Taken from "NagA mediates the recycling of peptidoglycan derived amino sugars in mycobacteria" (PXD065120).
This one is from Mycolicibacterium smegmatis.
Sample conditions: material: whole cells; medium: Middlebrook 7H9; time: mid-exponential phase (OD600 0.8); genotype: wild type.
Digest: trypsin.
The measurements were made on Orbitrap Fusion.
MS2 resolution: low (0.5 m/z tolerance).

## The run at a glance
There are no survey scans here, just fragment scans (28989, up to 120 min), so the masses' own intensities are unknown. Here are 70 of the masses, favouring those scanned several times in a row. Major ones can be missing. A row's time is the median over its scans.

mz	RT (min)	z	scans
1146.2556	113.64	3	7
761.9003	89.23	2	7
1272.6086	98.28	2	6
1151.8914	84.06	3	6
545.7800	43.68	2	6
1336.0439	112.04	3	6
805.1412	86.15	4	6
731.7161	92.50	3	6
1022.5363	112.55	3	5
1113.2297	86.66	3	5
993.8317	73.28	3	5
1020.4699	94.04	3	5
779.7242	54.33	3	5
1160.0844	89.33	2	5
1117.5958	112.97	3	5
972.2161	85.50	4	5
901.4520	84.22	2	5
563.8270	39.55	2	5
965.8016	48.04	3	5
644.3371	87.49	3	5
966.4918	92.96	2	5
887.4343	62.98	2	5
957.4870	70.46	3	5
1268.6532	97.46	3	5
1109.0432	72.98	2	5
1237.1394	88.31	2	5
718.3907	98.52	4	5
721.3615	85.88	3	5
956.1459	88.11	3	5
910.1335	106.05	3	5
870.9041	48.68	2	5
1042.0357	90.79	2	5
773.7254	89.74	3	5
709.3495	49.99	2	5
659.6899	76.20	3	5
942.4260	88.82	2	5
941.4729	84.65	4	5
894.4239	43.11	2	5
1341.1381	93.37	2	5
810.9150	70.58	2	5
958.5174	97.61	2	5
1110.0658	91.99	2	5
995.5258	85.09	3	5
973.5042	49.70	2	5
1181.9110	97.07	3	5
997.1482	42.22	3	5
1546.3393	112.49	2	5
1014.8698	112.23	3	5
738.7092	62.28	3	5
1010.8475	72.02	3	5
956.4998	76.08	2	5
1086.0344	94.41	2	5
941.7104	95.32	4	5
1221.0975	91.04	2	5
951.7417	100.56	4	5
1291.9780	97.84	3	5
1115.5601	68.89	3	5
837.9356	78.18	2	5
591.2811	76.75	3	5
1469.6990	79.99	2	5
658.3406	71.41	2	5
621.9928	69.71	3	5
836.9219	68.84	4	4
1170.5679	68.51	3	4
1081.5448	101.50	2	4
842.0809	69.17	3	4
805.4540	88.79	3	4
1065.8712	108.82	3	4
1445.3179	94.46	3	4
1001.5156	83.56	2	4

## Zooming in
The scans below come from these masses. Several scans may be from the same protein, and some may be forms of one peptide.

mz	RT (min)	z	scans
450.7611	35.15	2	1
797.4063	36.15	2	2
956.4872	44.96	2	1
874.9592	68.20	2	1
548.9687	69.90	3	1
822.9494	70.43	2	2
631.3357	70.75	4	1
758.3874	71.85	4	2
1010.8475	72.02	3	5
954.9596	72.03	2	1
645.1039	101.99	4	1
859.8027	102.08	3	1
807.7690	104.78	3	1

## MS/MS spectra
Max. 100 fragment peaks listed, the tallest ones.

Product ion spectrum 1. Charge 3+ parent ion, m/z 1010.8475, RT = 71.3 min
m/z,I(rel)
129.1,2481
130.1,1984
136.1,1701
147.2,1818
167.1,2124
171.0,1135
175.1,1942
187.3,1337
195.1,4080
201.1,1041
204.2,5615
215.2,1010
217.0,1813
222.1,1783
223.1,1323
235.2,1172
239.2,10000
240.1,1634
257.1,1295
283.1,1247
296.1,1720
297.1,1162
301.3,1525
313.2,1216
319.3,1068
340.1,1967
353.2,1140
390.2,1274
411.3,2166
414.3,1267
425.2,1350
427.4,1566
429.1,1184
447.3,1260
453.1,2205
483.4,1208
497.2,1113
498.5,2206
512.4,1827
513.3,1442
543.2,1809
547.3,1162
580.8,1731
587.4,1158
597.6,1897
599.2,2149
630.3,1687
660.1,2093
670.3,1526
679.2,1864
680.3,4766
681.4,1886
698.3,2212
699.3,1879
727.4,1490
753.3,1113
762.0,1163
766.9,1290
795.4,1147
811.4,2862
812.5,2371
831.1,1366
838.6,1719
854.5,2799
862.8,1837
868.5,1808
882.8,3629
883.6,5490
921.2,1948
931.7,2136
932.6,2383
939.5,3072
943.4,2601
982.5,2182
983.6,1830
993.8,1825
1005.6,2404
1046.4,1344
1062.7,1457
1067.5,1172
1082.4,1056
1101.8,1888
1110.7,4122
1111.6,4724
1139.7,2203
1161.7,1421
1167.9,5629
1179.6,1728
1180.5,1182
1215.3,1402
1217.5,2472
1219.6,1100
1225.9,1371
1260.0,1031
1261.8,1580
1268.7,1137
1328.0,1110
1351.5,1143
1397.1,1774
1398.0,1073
Proposed peptides:
1. THGSESVIGAGATVGPFTYLRPGTNLGADGK 99%
Ion assignments: 129.1 -> y1-H2O; 136.1 -> imm(Y); 147.2 -> y1; 204.2 -> y2; 239.2 -> b2; 296.1 -> b3; 319.3 -> y3; 390.2 -> y4; 447.3 -> y5; 599.2 -> b6; 670.3 -> a7; 680.3 -> b7-H2O; 681.4 -> b7-H2O isotope; 698.3 -> b7; 811.4 -> b8; 868.5 -> b9; 882.8 -> y17++; 883.6 -> y27+++; 939.5 -> b10; 982.5 -> y19++; 1067.5 -> b12; 1110.7 -> y23++; 1179.6 -> b24++

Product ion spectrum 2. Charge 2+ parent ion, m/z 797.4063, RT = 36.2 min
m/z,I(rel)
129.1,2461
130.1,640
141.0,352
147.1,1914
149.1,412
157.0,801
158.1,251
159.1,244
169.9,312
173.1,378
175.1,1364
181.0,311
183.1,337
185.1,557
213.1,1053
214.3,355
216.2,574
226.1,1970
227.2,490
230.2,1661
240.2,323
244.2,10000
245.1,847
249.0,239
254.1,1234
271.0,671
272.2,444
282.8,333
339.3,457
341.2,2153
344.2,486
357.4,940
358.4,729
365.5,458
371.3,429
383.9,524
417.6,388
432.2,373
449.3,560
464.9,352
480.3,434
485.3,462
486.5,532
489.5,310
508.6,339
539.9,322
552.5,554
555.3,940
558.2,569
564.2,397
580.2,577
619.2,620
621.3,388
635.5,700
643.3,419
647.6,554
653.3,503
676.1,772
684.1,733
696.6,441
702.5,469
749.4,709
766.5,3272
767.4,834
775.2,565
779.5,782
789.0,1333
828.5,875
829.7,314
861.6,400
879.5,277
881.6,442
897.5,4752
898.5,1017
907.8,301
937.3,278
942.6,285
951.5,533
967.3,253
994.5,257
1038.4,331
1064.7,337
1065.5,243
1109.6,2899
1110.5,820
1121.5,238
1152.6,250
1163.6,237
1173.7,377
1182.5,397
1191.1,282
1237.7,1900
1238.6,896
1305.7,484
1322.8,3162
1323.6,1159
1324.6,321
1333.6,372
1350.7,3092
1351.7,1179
Proposed peptides:
1. RPGTPAADMPDQLPK 99%
Ion assignments: 129.1 -> a1 or y1-H2O; 147.1 -> y1; 226.1 -> a2 or y2-H2O; 244.2 -> y2; 254.1 -> b2; 339.3 -> y3-H2O; 357.4 -> y3; 485.3 -> y4; 552.5 -> a6; 555.3 -> b11++; 749.4 -> b8-NH3; 766.5 -> b8; 767.4 -> b8 isotope; 828.5 -> y7; 829.7 -> y7 isotope; 879.5 -> b9-H2O; 897.5 -> b9; 898.5 -> b9 isotope; 994.5 -> b10; 1109.6 -> b11; 1110.5 -> b11 isotope; 1237.7 -> b12; 1238.6 -> b12 isotope; 1322.8 -> a13 or y13-H2O; 1333.6 -> b13-NH3; 1350.7 -> b13; 1351.7 -> b13 isotope

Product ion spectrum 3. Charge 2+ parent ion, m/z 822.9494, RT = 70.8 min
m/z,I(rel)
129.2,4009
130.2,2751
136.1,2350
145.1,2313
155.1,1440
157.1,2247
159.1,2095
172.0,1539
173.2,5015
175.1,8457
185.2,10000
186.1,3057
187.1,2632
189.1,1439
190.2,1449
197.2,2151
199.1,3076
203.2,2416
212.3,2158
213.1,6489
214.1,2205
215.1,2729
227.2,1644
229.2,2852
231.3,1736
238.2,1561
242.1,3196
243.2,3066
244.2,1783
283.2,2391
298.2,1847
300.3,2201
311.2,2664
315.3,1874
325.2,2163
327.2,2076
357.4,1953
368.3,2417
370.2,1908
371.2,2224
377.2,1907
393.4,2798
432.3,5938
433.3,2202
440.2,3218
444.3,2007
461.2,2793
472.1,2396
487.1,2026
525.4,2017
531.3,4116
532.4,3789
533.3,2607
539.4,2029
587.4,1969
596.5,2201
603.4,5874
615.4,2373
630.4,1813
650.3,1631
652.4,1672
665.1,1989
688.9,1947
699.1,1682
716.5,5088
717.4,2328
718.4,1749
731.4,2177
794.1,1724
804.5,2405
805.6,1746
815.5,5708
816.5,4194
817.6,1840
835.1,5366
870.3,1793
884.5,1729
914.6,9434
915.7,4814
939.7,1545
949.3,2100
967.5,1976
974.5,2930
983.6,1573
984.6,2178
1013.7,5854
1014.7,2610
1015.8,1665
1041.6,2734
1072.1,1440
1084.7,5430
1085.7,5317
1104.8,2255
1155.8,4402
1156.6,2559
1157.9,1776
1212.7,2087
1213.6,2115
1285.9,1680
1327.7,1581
Proposed peptides:
1. TASTEAAVVVLAAGAGTR 99%
Ion assignments: 145.1 -> a2; 155.1 -> b2-H2O; 157.1 -> y1-H2O; 173.2 -> b2; 175.1 -> y1; 242.1 -> b3-H2O; 444.3 -> y5-NH3; 461.2 -> y5; 532.4 -> y6; 603.4 -> y7; 716.5 -> y8; 717.4 -> y8 isotope; 731.4 -> b8; 815.5 -> y9; 914.6 -> y10; 915.7 -> y10 isotope; 1013.7 -> y11; 1014.7 -> y11 isotope; 1084.7 -> y12; 1155.8 -> y13; 1156.6 -> y13 isotope

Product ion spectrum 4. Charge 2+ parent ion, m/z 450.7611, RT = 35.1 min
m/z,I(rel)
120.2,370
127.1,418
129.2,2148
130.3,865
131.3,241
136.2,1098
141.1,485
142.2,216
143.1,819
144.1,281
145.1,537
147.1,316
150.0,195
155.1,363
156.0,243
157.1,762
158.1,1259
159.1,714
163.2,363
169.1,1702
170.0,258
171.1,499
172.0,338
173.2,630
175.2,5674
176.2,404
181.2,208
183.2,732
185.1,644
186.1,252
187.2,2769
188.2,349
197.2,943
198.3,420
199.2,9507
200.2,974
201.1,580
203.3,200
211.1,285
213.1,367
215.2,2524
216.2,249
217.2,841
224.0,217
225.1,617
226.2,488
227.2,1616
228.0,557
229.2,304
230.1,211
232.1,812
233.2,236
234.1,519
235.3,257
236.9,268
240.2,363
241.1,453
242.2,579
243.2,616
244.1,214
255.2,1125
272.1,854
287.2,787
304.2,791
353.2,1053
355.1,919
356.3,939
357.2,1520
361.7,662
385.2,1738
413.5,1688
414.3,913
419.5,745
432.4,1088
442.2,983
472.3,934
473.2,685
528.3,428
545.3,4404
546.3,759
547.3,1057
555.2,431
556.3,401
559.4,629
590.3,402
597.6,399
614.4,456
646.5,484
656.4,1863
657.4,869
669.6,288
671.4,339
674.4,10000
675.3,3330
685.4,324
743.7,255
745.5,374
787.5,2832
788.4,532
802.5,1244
Proposed peptides:
1. LIELQER 99%
Ion assignments: 157.1 -> y1-H2O; 158.1 -> y1-NH3; 175.2 -> y1; 199.2 -> a2; 227.2 -> b2; 287.2 -> y2-NH3; 304.2 -> y2; 356.3 -> b3; 432.4 -> y3; 528.3 -> y4-NH3; 545.3 -> y4; 546.3 -> y4 isotope; 656.4 -> y5-H2O; 674.4 -> y5; 675.3 -> y5 isotope; 787.5 -> y6; 788.4 -> y6 isotope

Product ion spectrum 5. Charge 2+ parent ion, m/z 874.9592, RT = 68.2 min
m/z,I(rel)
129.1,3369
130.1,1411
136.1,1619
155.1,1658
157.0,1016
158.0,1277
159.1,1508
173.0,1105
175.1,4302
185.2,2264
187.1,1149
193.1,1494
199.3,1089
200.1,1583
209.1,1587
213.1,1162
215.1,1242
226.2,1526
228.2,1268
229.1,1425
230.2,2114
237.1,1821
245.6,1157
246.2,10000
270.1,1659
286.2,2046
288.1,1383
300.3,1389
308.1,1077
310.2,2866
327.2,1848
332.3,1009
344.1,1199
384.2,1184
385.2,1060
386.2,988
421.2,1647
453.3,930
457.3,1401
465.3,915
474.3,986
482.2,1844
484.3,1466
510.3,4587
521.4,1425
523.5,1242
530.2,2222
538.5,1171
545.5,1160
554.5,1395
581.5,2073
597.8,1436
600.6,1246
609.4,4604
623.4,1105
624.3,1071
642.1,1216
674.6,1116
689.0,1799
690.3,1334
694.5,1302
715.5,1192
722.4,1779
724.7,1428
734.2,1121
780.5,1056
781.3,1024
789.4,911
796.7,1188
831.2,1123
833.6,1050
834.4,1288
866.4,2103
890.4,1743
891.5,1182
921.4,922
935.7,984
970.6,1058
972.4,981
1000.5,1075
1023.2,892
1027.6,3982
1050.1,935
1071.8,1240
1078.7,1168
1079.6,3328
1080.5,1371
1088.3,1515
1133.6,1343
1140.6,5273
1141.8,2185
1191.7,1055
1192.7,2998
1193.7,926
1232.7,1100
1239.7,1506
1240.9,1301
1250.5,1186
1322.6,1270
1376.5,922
Proposed peptides:
1. GMLAHVLHTVSEIDAR 99%
Ion assignments: 175.1 -> y1; 228.2 -> y2-H2O; 229.1 -> y2-NH3; 246.2 -> y2; 344.1 -> y3-NH3; 457.3 -> y4-NH3; 474.3 -> y4; 510.3 -> b5; 609.4 -> b6; 689.0 -> y12++; 690.3 -> y6; 694.5 -> a7; 722.4 -> b7; 789.4 -> y7; 890.4 -> y8; 891.5 -> y8 isotope; 1027.6 -> y9; 1140.6 -> y10; 1141.8 -> y10 isotope; 1239.7 -> y11; 1240.9 -> y11 isotope

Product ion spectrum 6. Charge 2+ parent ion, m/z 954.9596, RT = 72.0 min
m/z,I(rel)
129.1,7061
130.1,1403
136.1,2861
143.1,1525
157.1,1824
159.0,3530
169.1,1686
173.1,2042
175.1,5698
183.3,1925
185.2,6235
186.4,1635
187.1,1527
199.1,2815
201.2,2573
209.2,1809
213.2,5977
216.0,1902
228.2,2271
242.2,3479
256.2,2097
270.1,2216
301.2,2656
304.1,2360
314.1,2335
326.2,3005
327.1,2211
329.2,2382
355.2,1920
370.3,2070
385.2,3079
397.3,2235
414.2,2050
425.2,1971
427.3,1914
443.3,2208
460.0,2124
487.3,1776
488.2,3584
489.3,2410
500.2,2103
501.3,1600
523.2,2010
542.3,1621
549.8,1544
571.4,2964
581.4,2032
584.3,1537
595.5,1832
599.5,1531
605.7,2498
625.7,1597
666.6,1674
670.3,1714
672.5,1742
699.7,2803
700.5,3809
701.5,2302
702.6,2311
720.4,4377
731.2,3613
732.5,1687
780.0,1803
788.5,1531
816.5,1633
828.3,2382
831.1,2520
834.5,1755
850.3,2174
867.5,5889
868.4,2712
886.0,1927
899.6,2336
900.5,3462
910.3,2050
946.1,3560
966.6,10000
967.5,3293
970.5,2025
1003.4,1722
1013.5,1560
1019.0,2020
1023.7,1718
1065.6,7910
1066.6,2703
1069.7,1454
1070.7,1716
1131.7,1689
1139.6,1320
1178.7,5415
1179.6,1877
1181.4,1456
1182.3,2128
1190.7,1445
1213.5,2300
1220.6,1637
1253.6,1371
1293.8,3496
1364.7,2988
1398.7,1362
Proposed peptides:
1. AAEGTDADIVVFNTC(+57.02)AVR 99%
Ion assignments: 143.1 -> b2; 157.1 -> y1-H2O; 175.1 -> y1; 256.2 -> y2-H2O; 301.2 -> a4; 329.2 -> b4; 487.3 -> y4-H2O; 720.4 -> y6; 731.2 -> b8; 867.5 -> y7; 868.4 -> y7 isotope; 946.1 -> parent-H2O++; 966.6 -> y8; 967.5 -> y8 isotope; 1065.6 -> y9; 1066.6 -> y9 isotope; 1178.7 -> y10; 1179.6 -> y10 isotope; 1293.8 -> y11; 1364.7 -> y12

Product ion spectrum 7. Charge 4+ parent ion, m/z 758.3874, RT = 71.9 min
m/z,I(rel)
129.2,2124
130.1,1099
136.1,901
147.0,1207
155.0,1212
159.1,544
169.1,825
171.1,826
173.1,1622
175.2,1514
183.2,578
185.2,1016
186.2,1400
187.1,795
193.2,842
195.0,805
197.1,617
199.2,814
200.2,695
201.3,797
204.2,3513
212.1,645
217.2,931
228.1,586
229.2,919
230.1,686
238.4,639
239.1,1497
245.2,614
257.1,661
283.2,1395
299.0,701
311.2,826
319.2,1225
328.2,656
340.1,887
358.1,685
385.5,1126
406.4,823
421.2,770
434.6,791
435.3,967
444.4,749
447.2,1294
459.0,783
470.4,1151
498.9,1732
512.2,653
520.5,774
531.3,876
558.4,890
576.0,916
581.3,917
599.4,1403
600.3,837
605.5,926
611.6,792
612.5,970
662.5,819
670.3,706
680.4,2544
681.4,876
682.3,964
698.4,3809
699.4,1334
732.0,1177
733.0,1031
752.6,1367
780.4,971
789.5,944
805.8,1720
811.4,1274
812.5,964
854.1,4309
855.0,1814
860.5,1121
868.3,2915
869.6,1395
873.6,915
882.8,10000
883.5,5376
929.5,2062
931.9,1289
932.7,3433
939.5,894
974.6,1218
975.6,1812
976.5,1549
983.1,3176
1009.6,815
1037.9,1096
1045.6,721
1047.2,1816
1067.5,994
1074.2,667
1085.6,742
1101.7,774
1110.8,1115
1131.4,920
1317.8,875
The same neutral mass as scan 1, in a different charge state. The peaks in common include scan 1's b10, b12, y1, y2, y3, y5, y17++ and y23++.
Proposed peptides:
1. THGSESVIGAGATVGPFTYLRPGTNLGADGK 99%
Ion assignments: 129.2 -> y1-H2O; 136.1 -> imm(Y); 147.0 -> y1; 186.2 -> y2-H2O; 204.2 -> y2; 239.1 -> b2; 319.2 -> y3; 406.4 -> b8++; 447.2 -> y5; 470.4 -> b10++; 498.9 -> b11++; 512.2 -> b5; 581.3 -> b6-H2O; 698.4 -> b7; 699.4 -> b7 isotope; 732.0 -> y14++; 811.4 -> b8; 854.1 -> y16++; 882.8 -> y17++; 929.5 -> y10; 931.9 -> y18++ or y29+++; 939.5 -> b10; 1067.5 -> b12; 1085.6 -> y11; 1101.7 -> y23-H2O++; 1110.8 -> y23++

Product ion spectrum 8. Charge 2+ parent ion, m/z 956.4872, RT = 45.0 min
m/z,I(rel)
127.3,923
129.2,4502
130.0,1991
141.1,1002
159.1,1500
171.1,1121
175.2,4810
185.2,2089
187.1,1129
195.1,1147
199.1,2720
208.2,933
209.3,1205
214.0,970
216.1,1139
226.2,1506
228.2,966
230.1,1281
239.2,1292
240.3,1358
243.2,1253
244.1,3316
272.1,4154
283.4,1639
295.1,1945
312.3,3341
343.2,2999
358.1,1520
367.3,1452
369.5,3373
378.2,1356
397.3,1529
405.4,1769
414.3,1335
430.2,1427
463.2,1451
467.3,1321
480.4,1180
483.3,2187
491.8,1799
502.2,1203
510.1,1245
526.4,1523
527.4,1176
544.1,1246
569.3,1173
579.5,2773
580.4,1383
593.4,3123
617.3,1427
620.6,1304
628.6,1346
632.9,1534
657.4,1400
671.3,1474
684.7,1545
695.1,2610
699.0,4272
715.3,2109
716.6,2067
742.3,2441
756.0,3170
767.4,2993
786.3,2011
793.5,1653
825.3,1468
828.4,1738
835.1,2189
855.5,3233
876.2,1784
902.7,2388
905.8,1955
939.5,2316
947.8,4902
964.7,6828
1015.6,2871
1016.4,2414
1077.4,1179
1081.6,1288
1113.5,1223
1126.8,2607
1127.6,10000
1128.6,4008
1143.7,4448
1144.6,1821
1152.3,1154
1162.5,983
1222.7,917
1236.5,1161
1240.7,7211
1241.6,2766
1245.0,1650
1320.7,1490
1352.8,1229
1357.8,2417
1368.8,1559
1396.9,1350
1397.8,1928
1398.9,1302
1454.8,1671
Proposed peptides:
1. ENADNKLYGNLSHLAPR 98%
Ion assignments: 175.2 -> y1; 216.1 -> a2; 244.1 -> b2; 272.1 -> y2; 343.2 -> y3; 430.2 -> b4; 544.1 -> b5; 593.4 -> y5; 767.4 -> b7-H2O; 793.5 -> y7; 835.1 -> y15++; 947.8 -> parent-H2O++; 964.7 -> y9; 1127.6 -> y10; 1128.6 -> y10 isotope; 1222.7 -> y11-H2O; 1240.7 -> y11; 1241.6 -> y11 isotope; 1368.8 -> y12

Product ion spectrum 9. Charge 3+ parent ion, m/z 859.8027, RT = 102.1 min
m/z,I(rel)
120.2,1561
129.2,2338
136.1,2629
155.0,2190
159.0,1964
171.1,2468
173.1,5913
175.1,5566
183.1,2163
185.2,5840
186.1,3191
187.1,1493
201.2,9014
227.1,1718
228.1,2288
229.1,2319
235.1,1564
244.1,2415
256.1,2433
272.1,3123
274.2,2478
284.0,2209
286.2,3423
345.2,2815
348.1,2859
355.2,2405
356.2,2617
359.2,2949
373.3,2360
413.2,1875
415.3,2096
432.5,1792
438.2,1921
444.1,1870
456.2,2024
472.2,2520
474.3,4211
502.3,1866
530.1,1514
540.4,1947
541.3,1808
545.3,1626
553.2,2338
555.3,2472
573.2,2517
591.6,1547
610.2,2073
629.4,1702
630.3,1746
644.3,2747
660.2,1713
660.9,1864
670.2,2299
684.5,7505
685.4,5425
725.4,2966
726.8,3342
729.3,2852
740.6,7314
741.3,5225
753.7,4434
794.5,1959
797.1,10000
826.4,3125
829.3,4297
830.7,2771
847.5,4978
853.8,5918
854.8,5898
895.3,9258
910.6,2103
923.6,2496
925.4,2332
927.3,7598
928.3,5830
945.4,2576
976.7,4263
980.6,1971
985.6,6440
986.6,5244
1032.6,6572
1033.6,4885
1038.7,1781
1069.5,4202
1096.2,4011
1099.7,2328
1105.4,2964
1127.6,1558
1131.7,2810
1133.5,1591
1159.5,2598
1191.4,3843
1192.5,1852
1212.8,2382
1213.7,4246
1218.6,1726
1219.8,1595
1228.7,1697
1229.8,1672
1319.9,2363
Proposed peptides:
1. RAPWVDVVFGTHNIGSLPTLLER 99%
Ion assignments: 120.2 -> imm(F); 129.2 -> a1; 159.0 -> imm(W); 175.1 -> y1; 228.1 -> b2; 256.1 -> b4++; 610.2 -> b5; 725.4 -> b6; 740.6 -> b13++; 797.1 -> b14++; 853.8 -> parent-H2O+++; 910.6 -> y8-H2O; 923.6 -> b8; 925.4 -> b17++; 927.3 -> y17++; 985.6 -> y9; 1127.6 -> b10; 1212.8 -> y11; 1228.7 -> b11

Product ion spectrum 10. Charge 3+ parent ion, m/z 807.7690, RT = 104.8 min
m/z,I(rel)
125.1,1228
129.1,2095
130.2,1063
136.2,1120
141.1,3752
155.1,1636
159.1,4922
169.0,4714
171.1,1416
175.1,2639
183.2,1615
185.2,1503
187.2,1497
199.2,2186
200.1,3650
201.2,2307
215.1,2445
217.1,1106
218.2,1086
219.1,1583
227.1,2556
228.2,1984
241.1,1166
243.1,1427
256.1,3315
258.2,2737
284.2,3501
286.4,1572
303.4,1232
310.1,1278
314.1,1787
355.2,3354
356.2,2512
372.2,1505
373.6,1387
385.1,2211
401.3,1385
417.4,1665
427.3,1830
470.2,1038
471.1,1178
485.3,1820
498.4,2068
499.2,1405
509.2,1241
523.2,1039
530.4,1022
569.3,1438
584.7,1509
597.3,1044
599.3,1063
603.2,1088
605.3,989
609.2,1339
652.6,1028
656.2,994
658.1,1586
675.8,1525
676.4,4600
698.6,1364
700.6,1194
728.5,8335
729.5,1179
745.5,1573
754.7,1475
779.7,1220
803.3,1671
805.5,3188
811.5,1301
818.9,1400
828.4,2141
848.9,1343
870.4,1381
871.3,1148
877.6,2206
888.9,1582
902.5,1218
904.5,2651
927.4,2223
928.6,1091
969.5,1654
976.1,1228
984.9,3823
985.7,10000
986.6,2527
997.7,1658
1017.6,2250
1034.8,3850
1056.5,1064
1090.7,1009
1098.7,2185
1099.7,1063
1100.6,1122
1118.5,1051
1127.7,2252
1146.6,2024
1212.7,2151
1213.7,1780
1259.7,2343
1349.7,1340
Against scan 9, the neutral mass is about 156.10 Da lighter. Shared peaks include scan 9's y1, y9 and y11. Shifted by that mass: scan 9's b6 to 569.3 (b5 here).
Proposed peptides:
1. APWVDVVFGTHNIGSLPTLLER 99%
Ion assignments: 141.1 -> a2; 159.1 -> imm(W); 169.0 -> b2; 175.1 -> y1; 355.2 -> b3; 417.4 -> y3; 530.4 -> y4; 569.3 -> b5; 605.3 -> b11++; 728.5 -> y6; 729.5 -> y6 isotope; 754.7 -> y14++; 877.6 -> y16++; 928.6 -> y8; 984.9 -> y18++; 985.7 -> y9; 986.6 -> y9 isotope; 1098.7 -> y10; 1099.7 -> y10 isotope; 1212.7 -> y11; 1213.7 -> y11 isotope; 1349.7 -> y12

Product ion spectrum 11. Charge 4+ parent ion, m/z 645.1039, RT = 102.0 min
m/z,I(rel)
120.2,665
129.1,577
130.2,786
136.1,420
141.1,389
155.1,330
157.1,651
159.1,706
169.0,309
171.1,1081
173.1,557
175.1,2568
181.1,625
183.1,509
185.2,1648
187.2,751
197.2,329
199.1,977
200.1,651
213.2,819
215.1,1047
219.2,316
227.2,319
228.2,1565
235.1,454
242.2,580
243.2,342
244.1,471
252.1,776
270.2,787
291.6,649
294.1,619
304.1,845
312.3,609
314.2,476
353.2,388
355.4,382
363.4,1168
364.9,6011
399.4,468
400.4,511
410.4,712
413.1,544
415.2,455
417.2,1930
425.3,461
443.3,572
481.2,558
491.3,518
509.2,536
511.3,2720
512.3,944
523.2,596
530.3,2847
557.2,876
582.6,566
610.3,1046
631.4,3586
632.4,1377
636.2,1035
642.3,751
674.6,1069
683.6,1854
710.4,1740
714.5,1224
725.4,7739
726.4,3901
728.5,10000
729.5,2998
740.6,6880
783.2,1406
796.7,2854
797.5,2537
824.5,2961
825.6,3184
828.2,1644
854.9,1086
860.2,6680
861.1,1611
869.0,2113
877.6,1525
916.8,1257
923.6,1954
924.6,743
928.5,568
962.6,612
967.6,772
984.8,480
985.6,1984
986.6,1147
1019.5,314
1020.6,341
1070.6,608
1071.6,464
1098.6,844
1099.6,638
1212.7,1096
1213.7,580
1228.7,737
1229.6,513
Same neutral mass as scan 9, in a different charge state and at about the same time. Shared peaks include scan 9's b5, b6, b8, b11, b13++, y1, y9 and y11.
Proposed peptides:
1. RAPWVDVVFGTHNIGSLPTLLER 99%
Ion assignments: 120.2 -> imm(F); 129.1 -> a1; 157.1 -> y1-H2O; 159.1 -> imm(W); 175.1 -> y1; 228.2 -> b2; 304.1 -> y2; 363.4 -> b6++; 364.9 -> y6++; 417.2 -> y3; 511.3 -> b4; 530.3 -> y4; 610.3 -> b5; 631.4 -> y5; 632.4 -> y5 isotope; 674.6 -> b12-H2O++; 683.6 -> b12++; 710.4 -> y6-H2O; 725.4 -> b6; 726.4 -> b6 isotope; 728.5 -> y6; 729.5 -> y6 isotope; 740.6 -> b13++; 824.5 -> b7; 825.6 -> b15++; 828.2 -> y15++; 860.2 -> b16-H2O++; 877.6 -> y16++; 923.6 -> b8; 924.6 -> b8 isotope; 928.5 -> y8; 967.6 -> y9-H2O; 985.6 -> y9; 986.6 -> y9 isotope; 1070.6 -> b9; 1071.6 -> b9 isotope; 1098.6 -> y10; 1212.7 -> y11; 1213.7 -> y11 isotope; 1228.7 -> b11; 1229.6 -> b11 isotope

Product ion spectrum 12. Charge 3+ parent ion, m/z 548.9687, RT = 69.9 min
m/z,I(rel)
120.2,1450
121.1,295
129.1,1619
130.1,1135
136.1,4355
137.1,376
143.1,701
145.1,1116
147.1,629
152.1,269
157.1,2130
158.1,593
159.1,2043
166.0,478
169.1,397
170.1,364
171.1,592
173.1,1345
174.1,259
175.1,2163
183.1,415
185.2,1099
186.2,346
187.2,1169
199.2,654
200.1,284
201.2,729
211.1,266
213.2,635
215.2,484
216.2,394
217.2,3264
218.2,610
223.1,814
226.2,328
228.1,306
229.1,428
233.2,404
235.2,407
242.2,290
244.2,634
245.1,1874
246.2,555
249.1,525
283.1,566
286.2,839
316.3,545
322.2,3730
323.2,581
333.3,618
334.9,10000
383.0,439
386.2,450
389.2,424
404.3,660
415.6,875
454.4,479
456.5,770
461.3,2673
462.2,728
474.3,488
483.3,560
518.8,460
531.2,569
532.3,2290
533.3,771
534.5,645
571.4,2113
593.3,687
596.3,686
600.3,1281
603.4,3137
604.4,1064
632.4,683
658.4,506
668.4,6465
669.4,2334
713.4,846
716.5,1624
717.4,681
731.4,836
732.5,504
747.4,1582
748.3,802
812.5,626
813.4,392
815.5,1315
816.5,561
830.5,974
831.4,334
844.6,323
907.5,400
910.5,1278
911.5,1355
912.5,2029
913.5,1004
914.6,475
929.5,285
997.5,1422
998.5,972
The same neutral mass as scan 3, at another charge. The peaks in common include that scan's b2, b8, y1, y5, y6, y7, y8 and y9.
Proposed peptides:
1. TASTEAAVVVLAAGAGTR 99%
Ion assignments: 145.1 -> a2; 157.1 -> y1-H2O; 173.1 -> b2; 175.1 -> y1; 242.2 -> b3-H2O; 404.3 -> y4; 415.6 -> b9++; 461.3 -> y5; 532.3 -> y6; 603.4 -> y7; 632.4 -> b7; 713.4 -> b8-H2O; 716.5 -> y8; 717.4 -> y8 isotope; 731.4 -> b8; 732.5 -> b8 isotope; 812.5 -> b9-H2O; 813.4 -> b9-H2O isotope; 815.5 -> y9; 816.5 -> y9 isotope; 830.5 -> b9; 831.4 -> b9 isotope; 911.5 -> b10-H2O; 929.5 -> b10

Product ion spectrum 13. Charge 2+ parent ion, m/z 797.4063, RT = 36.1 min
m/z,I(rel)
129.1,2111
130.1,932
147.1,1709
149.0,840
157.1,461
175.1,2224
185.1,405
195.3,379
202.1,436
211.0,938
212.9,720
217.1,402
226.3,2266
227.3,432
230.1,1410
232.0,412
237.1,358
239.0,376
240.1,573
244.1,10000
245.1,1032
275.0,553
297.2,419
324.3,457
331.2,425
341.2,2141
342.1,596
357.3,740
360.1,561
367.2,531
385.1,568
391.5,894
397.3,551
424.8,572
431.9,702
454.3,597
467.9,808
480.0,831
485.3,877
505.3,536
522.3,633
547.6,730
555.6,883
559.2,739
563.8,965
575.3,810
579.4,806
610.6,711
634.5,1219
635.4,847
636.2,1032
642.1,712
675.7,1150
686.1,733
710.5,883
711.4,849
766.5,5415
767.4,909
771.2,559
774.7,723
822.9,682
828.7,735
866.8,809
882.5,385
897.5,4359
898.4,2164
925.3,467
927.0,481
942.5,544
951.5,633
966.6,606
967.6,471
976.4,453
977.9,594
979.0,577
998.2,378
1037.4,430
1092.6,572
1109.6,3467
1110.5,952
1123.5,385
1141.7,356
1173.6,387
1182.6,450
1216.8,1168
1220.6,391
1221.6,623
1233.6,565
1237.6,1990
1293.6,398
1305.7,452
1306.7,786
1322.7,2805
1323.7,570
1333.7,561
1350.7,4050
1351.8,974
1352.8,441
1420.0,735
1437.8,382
Same precursor as scan 2 and at about the same time. Recurring here: scan 2's b9, b11, b12, b13, y1, y2, y3 and y4.
Proposed peptides:
1. RPGTPAADMPDQLPK 99%
Ion assignments: 129.1 -> a1 or y1-H2O; 147.1 -> y1; 226.3 -> a2 or y2-H2O; 244.1 -> y2; 357.3 -> y3; 485.3 -> y4; 710.5 -> y14-H2O++; 766.5 -> b8; 767.4 -> b8 isotope; 897.5 -> b9; 898.4 -> b9 isotope; 1092.6 -> b11-NH3; 1109.6 -> b11; 1110.5 -> b11 isotope; 1182.6 -> y11; 1220.6 -> b12-NH3; 1237.6 -> b12; 1322.7 -> y13-H2O or a13; 1333.7 -> b13-NH3; 1350.7 -> b13; 1351.8 -> b13 isotope; 1437.8 -> y14

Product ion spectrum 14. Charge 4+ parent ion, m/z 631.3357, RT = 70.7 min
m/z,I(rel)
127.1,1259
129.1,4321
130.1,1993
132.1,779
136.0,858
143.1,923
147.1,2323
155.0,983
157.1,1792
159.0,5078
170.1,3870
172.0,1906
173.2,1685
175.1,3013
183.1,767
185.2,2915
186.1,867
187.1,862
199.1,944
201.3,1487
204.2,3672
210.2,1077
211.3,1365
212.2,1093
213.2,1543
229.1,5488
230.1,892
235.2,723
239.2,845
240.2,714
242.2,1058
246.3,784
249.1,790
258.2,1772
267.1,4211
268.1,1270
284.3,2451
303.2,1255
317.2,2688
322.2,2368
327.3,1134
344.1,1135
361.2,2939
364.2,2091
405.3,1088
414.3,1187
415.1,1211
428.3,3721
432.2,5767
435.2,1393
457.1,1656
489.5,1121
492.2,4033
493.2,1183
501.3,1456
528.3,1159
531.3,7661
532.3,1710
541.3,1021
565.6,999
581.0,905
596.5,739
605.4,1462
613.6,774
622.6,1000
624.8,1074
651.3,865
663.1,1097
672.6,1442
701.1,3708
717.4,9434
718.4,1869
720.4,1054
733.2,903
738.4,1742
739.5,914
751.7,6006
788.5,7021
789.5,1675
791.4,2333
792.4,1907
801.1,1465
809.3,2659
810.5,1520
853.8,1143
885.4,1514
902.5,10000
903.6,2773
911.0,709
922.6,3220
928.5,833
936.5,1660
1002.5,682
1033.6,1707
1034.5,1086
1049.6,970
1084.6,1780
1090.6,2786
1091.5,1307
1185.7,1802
Proposed peptides:
1. ALHVDDSALVTGVNDRVQLSDLGK 99%
Ion assignments: 129.1 -> y1-H2O; 147.1 -> y1; 157.1 -> a2; 159.0 -> y3++; 185.2 -> b2; 204.2 -> y2; 211.3 -> b4++; 317.2 -> y3; 322.2 -> b3; 405.3 -> b8++; 414.3 -> y4-H2O; 432.2 -> y4; 501.3 -> y5-H2O or y14+++; 651.3 -> b6; 672.6 -> y12++; 701.1 -> y13++; 720.4 -> b7-H2O; 738.4 -> b7; 739.5 -> b7 isotope; 751.7 -> y14++; 791.4 -> b8-H2O; 801.1 -> y15++; 809.3 -> b8; 810.5 -> b8 isotope; 922.6 -> b9; 936.5 -> y18++; 1002.5 -> b19++

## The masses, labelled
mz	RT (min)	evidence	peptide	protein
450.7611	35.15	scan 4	LIELQER	miaB
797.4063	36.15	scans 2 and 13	RPGTPAADMPDQLPK	miaB
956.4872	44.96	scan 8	ENADNKLYGNLSHLAPR	miaB
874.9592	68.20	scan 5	GMLAHVLHTVSEIDAR	glmU
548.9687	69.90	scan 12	TASTEAAVVVLAAGAGTR	glmU
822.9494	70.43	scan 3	TASTEAAVVVLAAGAGTR	glmU
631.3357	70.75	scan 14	ALHVDDSALVTGVNDRVQLSDLGK	glmU
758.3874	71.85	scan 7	THGSESVIGAGATVGPFTYLRPGTNLGADGK	glmU
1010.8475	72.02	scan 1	THGSESVIGAGATVGPFTYLRPGTNLGADGK	glmU
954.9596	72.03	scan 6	AAEGTDADIVVFNTC(+57.02)AVR	miaB
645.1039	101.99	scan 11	RAPWVDVVFGTHNIGSLPTLLER	miaB
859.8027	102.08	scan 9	RAPWVDVVFGTHNIGSLPTLLER	miaB
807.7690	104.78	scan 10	APWVDVVFGTHNIGSLPTLLER	miaB

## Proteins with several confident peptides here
- Scans 1, 3, 5, 7, 12 and 14: 4 peptides of Bifunctional protein GlmU (glmU, A0R3C7). These scans cover residues 2-19, 35-50, 226-249 and 324-354 of its 482 residues.
- Scans 2, 4, 6, 8, 9, 10, 11 and 13: 6 peptides of tRNA-2-methylthio-N(6)-dimethylallyladenosine synthase (miaB, A0QVX5). These scans cover residues 54-88, 114-136, 364-378 and 388-394 of its 512 residues.